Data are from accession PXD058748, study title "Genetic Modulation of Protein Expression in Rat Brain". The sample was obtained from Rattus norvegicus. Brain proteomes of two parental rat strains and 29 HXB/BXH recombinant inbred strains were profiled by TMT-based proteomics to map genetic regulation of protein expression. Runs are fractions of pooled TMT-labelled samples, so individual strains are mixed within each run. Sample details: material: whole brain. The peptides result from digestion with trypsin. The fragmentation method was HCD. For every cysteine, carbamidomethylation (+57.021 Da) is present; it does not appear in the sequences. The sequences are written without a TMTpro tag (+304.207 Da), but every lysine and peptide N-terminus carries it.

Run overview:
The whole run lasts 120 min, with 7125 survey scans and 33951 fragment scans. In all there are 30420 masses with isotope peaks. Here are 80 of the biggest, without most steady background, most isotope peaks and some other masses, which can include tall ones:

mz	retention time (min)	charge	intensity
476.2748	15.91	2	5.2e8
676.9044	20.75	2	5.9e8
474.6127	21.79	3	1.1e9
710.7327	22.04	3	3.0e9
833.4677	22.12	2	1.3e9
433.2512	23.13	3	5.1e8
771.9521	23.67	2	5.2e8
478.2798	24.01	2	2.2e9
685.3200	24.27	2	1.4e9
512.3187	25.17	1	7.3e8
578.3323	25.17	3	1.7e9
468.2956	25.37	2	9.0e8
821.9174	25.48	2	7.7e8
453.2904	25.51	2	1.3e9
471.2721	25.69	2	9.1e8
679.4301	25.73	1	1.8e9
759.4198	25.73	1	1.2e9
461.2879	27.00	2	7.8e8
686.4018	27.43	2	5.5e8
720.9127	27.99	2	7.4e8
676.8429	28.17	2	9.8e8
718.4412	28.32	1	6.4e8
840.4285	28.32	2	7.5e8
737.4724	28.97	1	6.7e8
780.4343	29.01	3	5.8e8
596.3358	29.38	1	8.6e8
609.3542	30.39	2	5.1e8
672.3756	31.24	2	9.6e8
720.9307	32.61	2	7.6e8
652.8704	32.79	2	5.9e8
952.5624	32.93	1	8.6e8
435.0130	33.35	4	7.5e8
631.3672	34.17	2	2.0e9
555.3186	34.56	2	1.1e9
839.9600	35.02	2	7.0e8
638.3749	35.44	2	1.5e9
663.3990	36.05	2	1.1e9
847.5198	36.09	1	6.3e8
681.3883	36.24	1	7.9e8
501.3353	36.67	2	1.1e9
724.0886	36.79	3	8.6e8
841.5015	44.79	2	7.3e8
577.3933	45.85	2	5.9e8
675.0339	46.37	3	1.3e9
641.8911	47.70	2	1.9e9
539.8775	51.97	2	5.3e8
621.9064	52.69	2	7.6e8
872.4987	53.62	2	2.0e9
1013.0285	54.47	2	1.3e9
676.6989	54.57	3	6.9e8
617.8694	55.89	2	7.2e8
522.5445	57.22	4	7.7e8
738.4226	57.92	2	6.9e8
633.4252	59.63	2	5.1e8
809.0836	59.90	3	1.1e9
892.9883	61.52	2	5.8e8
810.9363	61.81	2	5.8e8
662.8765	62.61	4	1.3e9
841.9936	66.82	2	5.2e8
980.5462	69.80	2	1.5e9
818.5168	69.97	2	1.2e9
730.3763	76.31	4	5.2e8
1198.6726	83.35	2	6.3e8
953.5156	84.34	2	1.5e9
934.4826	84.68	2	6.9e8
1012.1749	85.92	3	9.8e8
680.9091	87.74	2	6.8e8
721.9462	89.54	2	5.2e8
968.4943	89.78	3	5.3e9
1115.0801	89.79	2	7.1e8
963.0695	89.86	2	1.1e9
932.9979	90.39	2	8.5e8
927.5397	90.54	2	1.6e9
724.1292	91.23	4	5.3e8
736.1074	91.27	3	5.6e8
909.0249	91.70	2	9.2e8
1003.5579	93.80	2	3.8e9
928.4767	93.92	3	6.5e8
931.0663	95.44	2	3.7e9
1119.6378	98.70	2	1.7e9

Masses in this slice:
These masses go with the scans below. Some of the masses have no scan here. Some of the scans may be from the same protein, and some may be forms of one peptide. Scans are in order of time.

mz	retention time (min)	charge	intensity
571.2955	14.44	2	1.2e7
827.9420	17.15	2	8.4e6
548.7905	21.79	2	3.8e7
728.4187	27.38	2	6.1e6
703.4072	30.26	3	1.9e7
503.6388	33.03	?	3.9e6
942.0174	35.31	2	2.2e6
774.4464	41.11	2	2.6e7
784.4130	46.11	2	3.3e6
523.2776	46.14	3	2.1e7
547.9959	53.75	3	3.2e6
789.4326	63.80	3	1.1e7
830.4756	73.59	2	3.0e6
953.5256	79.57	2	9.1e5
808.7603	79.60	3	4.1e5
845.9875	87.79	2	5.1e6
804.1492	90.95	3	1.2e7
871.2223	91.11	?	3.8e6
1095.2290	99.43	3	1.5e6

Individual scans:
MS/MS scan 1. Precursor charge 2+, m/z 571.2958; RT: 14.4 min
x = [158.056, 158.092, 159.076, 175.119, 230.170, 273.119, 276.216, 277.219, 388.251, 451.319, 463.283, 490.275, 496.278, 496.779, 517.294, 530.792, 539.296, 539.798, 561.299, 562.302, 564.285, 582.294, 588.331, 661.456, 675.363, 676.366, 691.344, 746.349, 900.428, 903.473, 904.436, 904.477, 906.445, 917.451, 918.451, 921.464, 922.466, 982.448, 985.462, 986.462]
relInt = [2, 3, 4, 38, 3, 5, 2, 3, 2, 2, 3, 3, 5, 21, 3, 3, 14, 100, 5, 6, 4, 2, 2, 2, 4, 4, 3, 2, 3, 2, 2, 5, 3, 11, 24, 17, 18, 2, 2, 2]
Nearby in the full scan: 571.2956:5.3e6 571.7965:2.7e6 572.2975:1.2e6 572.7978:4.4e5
Peptide call: M(+15.99)EASIDR - probable
Ion assignments:
158.092  y1-NH3+
175.119  y1+
273.119  y2-NH3+
517.294  b2-CH4SO+
539.296  precursor-CH4SO++
561.299  y5+
588.331  b3-CH4SO+
675.363  b4-CH4SO+
903.473  b6-CH4SO+

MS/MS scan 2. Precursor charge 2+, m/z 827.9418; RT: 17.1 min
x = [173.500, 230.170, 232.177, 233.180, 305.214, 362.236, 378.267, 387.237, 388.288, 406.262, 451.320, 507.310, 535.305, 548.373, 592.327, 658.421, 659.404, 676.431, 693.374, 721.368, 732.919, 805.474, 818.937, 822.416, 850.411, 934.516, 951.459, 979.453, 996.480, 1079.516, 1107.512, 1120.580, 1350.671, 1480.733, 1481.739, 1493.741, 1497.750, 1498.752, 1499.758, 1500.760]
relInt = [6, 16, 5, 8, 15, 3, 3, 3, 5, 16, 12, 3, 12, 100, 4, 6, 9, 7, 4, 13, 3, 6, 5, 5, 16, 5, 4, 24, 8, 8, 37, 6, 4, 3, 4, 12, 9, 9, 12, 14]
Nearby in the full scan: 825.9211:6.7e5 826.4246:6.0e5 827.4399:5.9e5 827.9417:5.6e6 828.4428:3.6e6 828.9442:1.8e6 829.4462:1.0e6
Peptide call: TEGEEEQPK - confident
Ion assignments:
305.214  whole tag
378.267  a1+
406.262  b1+
451.320  y1+
507.310  a2+
535.305  b2+
548.373  y2+
592.327  b3+
658.421  y3-H2O+
659.404  y3-NH3+
676.431  y3+
693.374  a4+
721.368  b4+
805.474  y4+
818.937  precursor-H2O++
822.416  a5+
850.411  b5+
934.516  y5+
951.459  a6+
979.453  b6+
1079.516  a7+
1107.512  b7+
1120.580  y7+

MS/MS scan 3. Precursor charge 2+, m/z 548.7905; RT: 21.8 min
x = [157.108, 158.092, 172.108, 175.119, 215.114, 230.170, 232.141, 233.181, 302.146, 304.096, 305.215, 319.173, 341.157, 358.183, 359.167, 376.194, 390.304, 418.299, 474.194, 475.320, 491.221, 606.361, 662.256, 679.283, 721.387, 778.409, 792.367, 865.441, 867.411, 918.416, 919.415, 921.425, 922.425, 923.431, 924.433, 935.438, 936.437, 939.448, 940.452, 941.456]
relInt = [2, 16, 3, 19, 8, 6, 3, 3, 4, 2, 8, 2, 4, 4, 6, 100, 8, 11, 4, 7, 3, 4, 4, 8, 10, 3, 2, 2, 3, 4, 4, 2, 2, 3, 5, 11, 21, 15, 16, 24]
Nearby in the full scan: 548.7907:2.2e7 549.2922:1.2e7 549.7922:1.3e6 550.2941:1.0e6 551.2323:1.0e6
Peptide call: IGMDGSGR - confident
Ion assignments:
157.108  y1-H2O+
158.092  y1-NH3+
175.119  y1+
215.114  y2-NH3+
232.141  y2+
302.146  y3-NH3+
304.096  GMD internal
305.215  whole tag
319.173  y3+
358.183  y4-H2O+
359.167  y4-NH3+
376.194  y4+
390.304  a1+
418.299  b1+
474.194  y5-NH3+
475.320  b2+
491.221  y5+
606.361  b3+
662.256  y7-NH3+
679.283  y7+
721.387  b4+
778.409  b5+
865.441  b6+

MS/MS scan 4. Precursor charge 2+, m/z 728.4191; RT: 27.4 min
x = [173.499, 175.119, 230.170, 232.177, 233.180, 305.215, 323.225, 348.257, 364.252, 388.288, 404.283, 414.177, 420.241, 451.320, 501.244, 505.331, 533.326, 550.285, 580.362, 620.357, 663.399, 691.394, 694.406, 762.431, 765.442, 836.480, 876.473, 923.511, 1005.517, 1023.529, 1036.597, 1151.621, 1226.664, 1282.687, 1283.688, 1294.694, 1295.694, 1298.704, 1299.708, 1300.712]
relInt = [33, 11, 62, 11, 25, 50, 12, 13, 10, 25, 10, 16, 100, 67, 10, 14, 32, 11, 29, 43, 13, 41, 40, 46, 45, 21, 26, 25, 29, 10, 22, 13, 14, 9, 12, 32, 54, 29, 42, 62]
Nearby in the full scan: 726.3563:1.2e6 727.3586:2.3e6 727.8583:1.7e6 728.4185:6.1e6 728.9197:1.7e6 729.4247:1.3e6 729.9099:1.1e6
Peptide call: DLSAANEK - confident
Ion assignments:
305.215  whole tag
420.241  b1+
451.320  y1+
505.331  a2+
533.326  b2+
580.362  y2+
620.357  b3+
663.399  a4+
691.394  b4+
694.406  y3+
762.431  b5+
765.442  y4+
836.480  y5+
876.473  b6+
923.511  y6+
1005.517  b7+
1036.597  y7+

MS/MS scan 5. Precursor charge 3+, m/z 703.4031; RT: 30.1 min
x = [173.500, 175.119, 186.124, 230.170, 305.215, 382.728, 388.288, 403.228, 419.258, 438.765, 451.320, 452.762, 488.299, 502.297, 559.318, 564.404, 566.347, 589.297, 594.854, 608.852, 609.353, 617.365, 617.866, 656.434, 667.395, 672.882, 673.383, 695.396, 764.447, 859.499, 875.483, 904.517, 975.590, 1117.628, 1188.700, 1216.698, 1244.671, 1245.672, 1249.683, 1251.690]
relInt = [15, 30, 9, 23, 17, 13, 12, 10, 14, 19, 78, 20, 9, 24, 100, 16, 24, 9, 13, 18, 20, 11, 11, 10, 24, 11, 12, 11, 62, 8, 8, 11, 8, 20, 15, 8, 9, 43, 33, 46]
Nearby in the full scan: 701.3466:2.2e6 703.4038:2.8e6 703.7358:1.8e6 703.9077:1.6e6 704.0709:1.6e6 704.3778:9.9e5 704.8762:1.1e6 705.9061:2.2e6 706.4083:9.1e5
Peptide call: RSEGAVVNVQPTDK - confident
Ion assignments:
305.215  whole tag
382.728  y4++
403.228  b5++
451.320  y1+
452.762  b6++
502.297  b7++
559.318  b8++
566.347  y2+
608.852  b9++
609.353  b9++ isotope
667.395  y3+
672.882  b10++
673.383  b10++ isotope
764.447  y4+
875.483  y5-NH3+
904.517  b6+
1117.628  b8+
1188.700  a9+
1216.698  b9+

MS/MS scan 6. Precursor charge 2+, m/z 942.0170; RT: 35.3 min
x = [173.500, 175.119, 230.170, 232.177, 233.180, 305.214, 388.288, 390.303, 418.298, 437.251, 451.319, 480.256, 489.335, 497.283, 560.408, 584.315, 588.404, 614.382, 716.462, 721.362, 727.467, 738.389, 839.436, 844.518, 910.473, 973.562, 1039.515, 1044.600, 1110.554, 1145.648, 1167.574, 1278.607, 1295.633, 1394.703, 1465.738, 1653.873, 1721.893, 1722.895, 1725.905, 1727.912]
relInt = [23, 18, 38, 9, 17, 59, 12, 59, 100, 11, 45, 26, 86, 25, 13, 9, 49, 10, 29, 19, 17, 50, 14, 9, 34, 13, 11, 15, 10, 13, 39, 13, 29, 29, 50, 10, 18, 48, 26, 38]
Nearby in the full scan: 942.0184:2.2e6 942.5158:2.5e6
Peptide call: IAVQGAEATPGSPGPAR - confident
Ion assignments:
175.119  y1+
305.214  whole tag
390.303  a1+
418.298  b1+
480.256  y5-NH3+
489.335  b2+
497.283  y5+
560.408  a3+
584.315  y6+
588.404  b3+
716.462  b4+
721.362  y8-NH3+
738.389  y8+
839.436  y9+
844.518  b6+
910.473  y10+
973.562  b7+
1039.515  y11+
1044.600  b8+
1110.554  y12+
1145.648  b9+
1167.574  y13+
1278.607  y14-NH3+
1295.633  y14+
1394.703  y15+
1465.738  y16+

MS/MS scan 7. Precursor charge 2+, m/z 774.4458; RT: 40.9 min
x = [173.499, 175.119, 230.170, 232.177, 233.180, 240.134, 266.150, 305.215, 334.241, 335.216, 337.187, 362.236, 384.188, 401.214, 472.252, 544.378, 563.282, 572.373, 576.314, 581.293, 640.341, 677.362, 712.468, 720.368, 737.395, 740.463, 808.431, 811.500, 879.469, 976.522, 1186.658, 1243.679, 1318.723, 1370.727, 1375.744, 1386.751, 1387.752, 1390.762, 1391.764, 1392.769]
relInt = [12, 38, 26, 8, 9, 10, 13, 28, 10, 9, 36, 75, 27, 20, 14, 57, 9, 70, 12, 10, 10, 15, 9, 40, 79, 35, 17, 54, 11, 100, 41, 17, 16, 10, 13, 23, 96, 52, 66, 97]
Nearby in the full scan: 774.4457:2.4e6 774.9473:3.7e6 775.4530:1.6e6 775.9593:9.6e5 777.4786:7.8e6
Peptide call: GPLPAAPPAAPER - confident
Ion assignments:
175.119  y1+
240.134  PAA internal
266.150  APP internal
305.215  whole tag
334.241  a1+
337.187  PAAP internal
362.236  b1+
384.188  y3-NH3+
401.214  y3+
472.252  y4+
544.378  a3+
563.282  PPAAPE internal
572.373  b3+
640.341  y6+
712.468  a5+
720.368  y7-NH3+
737.395  y7+
740.463  b5+
808.431  y8+
811.500  b6+
879.469  y9+
976.522  y10+
1186.658  y12+

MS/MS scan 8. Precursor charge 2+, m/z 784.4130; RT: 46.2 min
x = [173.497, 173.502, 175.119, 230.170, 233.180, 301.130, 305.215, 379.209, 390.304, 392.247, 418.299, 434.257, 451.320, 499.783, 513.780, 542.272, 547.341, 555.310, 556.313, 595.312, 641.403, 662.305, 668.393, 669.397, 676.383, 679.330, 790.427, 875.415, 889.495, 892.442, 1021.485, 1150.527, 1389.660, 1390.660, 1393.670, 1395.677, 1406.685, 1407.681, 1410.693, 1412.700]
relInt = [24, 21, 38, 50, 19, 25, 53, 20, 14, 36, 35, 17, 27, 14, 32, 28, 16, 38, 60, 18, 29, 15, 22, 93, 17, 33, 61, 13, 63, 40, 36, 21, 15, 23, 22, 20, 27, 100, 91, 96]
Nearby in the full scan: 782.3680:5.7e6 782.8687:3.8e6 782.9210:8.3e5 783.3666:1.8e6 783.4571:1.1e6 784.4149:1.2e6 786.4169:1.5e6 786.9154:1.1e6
Peptide call: LEENVHYFGR - confident
Ion assignments:
175.119  y1+
305.215  whole tag
379.209  y3+
390.304  a1+
418.299  b1+
513.780  b6++
542.272  y4+
547.341  b2+
595.312  b7++
662.305  y5-NH3+
676.383  b3+
679.330  y5+
790.427  b4+
875.415  y7-NH3+
889.495  b5+
892.442  y7+
1021.485  y8+
1150.527  y9+

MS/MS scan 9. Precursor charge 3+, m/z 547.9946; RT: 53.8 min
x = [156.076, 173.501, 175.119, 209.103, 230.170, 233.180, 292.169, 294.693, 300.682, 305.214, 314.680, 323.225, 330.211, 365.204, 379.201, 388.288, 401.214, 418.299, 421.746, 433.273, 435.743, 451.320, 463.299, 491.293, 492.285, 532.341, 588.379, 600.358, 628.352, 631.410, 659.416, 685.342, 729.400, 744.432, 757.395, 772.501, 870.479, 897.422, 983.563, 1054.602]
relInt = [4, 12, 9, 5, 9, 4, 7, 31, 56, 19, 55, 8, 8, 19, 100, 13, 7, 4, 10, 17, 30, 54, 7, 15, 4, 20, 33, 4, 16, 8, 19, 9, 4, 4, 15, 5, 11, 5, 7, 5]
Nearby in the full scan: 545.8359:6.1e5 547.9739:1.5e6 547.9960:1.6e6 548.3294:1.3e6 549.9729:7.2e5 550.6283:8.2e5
Peptide call: WHELLAHK - confident
Ion assignments:
209.103  AH internal
294.693  y2++
305.214  whole tag
314.680  b2++
330.211  y3++
379.201  b3++
435.743  b4++
451.320  y1+
463.299  a1+
491.293  b1+
492.285  b5++
588.379  y2+
600.358  a2+
628.352  b2+
659.416  y3+
729.400  a3+
757.395  b3+
772.501  y4+
870.479  b4+
983.563  b5+
1054.602  b6+

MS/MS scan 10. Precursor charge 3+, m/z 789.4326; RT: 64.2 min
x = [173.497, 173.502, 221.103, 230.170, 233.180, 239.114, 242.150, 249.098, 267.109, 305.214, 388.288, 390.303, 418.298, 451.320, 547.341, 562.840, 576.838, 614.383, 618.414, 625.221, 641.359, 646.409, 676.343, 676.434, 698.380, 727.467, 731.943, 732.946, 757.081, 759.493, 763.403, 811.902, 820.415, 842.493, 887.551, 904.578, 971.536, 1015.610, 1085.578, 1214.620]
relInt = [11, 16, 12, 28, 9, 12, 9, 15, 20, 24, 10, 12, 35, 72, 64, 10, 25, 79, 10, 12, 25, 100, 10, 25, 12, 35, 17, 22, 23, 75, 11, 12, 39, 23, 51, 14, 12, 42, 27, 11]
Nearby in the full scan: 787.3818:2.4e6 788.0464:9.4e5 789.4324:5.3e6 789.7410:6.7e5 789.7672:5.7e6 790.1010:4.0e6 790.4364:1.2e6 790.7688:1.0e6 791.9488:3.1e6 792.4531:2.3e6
Peptide call: IEVLQQHENEDIYK - confident
Ion assignments:
239.114  HE-CO internal
242.150  LQ internal
249.098  HE-H2O internal
267.109  HE internal
305.214  whole tag
390.303  a1+
418.298  b1+
451.320  y1+
547.341  b2+
576.838  b7++
614.383  y2+
618.414  a3+
641.359  b8++
646.409  b3+
676.343  y8++
698.380  b9++
727.467  y3+
759.493  b4+
811.902  b11-NH3++
820.415  b11++
842.493  y4+
887.551  b5+
971.536  y5+
1015.610  b6+
1085.578  y6+
1214.620  y7+

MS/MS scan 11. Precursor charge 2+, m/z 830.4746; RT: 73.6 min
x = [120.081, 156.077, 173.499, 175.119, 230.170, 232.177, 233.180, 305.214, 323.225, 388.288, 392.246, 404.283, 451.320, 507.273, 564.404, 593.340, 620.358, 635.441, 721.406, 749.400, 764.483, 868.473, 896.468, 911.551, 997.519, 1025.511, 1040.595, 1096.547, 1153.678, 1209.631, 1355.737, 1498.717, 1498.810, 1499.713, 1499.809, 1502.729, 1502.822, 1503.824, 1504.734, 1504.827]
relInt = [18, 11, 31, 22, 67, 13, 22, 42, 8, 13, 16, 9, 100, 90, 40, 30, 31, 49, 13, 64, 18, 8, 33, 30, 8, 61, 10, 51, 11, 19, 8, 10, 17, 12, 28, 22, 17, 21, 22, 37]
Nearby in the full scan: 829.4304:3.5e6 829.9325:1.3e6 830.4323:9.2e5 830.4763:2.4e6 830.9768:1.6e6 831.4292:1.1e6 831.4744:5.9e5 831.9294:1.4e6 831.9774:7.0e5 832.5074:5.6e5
Peptide call: SDLEFEALK - confident
Ion assignments:
120.081  immonium F
305.214  whole tag
392.246  b1+
451.320  y1+
507.273  b2+
564.404  y2+
620.358  b3+
635.441  y3+
721.406  a4+
749.400  b4+
764.483  y4+
868.473  a5+
896.468  b5+
911.551  y5+
997.519  a6+
1025.511  b6+
1040.595  y6+
1096.547  b7+
1153.678  y7+
1209.631  b8+

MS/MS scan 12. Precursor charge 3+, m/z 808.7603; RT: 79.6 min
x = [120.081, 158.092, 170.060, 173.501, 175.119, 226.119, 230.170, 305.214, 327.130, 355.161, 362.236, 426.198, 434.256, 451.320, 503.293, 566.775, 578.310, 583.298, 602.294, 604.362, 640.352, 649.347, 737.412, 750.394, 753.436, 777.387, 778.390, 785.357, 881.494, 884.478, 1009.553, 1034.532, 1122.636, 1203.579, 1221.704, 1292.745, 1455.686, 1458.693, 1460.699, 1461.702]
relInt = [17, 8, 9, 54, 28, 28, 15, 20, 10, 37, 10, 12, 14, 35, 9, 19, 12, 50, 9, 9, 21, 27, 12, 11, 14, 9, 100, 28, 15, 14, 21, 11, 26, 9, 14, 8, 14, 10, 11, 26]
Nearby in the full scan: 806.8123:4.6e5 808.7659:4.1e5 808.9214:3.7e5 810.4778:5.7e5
Peptide call: ESGAEPQEAVLQQLHQLSR - probable
Ion assignments:
158.092  y1-NH3+
175.119  y1+
226.119  PQ internal
305.214  whole tag
355.161  EPQ internal
426.198  AEPQ internal
434.256  b1+
503.293  y4+
578.310  b3+
640.352  y5+
649.347  b4+
750.394  a5+
753.436  y6+
778.390  b5+
881.494  y7+
1009.553  y8+
1122.636  y9+
1203.579  b9+
1221.704  y10+
1292.745  y11+

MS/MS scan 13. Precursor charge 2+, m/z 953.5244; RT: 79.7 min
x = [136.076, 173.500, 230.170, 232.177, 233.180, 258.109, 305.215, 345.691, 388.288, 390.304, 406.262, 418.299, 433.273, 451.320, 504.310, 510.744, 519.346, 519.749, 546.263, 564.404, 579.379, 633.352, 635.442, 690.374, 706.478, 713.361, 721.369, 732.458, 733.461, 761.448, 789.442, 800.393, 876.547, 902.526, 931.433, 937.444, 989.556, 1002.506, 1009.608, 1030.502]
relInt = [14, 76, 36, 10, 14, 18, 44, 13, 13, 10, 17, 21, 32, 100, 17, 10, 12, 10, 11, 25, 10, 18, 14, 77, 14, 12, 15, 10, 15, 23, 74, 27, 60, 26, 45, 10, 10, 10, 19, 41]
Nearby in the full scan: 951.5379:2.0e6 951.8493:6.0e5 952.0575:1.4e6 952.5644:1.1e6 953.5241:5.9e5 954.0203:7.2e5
Peptide call: TCFSMVPSLQK - confident
Ion assignments:
305.215  whole tag
406.262  b1+
451.320  y1+
579.379  y2+
713.361  b3+
800.393  b4+
876.547  y5+
931.433  b5+
1002.506  a6+
1030.502  b6+

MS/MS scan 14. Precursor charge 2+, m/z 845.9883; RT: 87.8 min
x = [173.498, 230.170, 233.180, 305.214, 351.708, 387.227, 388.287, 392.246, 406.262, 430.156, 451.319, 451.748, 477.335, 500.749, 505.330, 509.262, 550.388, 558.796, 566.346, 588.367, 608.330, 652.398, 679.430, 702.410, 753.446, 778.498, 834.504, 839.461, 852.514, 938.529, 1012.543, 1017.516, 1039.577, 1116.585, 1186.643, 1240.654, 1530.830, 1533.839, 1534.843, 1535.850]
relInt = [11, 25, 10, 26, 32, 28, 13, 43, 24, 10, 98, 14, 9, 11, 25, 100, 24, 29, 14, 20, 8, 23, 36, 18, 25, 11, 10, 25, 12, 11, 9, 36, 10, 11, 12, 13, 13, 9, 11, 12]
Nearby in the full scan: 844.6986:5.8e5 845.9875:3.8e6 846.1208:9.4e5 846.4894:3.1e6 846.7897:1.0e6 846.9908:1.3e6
Peptide call: SIFTVCLDK - confident
Ion assignments:
305.214  whole tag
392.246  b1+
451.319  y1+
477.335  a2+
505.330  b2+
566.346  y2+
652.398  b3+
679.430  y3+
753.446  b4+
834.504  b5-H2O+
839.461  y4+
852.514  b5+
938.529  y5+
1012.543  b6+
1039.577  y6+
1186.643  y7+
1240.654  b8+

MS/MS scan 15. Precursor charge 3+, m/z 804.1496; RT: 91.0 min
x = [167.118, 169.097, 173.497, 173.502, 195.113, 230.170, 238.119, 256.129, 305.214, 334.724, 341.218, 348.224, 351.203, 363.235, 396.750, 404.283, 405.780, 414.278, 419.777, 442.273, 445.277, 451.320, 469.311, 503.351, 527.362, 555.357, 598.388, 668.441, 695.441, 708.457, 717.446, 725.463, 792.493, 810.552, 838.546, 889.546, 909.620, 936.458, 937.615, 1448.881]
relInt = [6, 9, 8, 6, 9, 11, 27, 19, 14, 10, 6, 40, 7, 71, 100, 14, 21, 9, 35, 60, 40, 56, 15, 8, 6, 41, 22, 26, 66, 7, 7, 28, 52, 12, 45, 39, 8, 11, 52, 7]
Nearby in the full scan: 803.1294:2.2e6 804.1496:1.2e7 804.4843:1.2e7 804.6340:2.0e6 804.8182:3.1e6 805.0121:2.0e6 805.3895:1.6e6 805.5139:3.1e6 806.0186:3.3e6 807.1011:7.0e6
Peptide call: HIIGLVPASISEPPPFK - confident
Ion assignments:
167.118  PP-CO internal
169.097  PA internal
195.113  PP internal
238.119  PAS-H2O internal
256.129  PAS internal
305.214  whole tag
334.724  b3++
348.224  y3++
363.235  b4++
396.750  y4++
414.278  a1+
419.777  b5++
442.273  b1+
445.277  y5++
451.320  y1+
469.311  b6++
527.362  a2+
555.357  b2+
598.388  y2+
668.441  b3+
695.441  y3+
725.463  b4+
792.493  y4+
810.552  a5+
838.546  b5+
889.546  y5+
909.620  a6+
937.615  b6+

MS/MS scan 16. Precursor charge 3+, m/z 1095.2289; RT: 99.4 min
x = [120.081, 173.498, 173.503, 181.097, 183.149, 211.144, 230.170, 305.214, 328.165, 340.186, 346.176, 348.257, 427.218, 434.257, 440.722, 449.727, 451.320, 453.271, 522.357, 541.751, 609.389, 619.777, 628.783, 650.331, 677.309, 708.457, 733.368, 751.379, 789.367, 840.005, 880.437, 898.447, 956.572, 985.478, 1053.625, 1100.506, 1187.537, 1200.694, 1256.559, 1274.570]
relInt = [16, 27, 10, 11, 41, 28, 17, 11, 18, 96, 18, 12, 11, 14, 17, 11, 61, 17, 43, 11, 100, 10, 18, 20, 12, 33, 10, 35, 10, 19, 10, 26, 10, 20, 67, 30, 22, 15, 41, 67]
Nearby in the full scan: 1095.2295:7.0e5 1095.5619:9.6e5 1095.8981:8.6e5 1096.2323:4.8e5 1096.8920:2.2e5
Peptide call: ESETFSDSSPIEIIDEFPTFVSAK - confident
Ion assignments:
120.081  immonium F
183.149  PI-CO internal
211.144  PI internal
305.214  whole tag
328.165  FPT-H2O internal
340.186  PIE internal
346.176  FPT internal
427.218  SPIE internal
434.257  b1+
451.320  y1+
453.271  PIEI internal
522.357  y2+
609.389  y3+
650.331  b3+
708.457  y4+
733.368  b4-H2O+
751.379  b4+
880.437  b5-H2O+
898.447  b5+
956.572  y6+
985.478  b6+
1053.625  y7+
1100.506  b7+
1187.537  b8+
1200.694  y8+
1256.559  b9-H2O+
1274.570  b9+

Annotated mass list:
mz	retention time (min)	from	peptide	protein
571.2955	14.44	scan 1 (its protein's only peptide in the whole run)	M(+15.99)EASIDR	Gng2 (rests on one peptide)
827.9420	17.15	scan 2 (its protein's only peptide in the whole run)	TEGEEEQPK	Rp2 (rests on one peptide)
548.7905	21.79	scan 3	IGMDGSGR	Lrp1
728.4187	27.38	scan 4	DLSAANEK	Lrrc45
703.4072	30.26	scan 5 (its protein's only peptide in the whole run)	RSEGAVVNVQPTDK	Igsf3 (rests on one peptide)
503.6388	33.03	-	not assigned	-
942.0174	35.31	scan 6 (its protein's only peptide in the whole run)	IAVQGAEATPGSPGPAR	Mast3 (rests on one peptide)
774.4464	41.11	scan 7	GPLPAAPPAAPER	Rtn4
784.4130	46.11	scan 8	LEENVHYFGR	Acad9
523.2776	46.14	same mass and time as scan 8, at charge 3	LEENVHYFGR	Acad9
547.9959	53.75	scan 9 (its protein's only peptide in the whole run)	WHELLAHK	Asah1 (rests on one peptide)
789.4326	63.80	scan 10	IEVLQQHENEDIYK	Kpna3
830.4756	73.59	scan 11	SDLEFEALK	Wdr44
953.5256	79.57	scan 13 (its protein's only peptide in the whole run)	TCFSMVPSLQK	Isoc2a (rests on one peptide)
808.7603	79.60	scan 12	ESGAEPQEAVLQQLHQLSR	Lrrc45
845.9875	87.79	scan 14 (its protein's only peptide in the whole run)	SIFTVCLDK	Crat (rests on one peptide)
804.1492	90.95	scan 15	HIIGLVPASISEPPPFK	Mycbp2
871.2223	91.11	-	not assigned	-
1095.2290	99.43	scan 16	ESETFSDSSPIEIIDEFPTFVSAK	Rtn4

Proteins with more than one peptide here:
- Scans 4 and 12: 2 peptides of Leucine rich repeat containing 45 (Lrrc45, A0A0G2K878). These scans cover residues 79-97 and 426-433 of its 735 residues.
- Scans 7 and 16: 2 peptides of Reticulon-4 (Rtn4, Q9JK11). These scans cover residues 92-104 and 829-852 of its 1163 residues.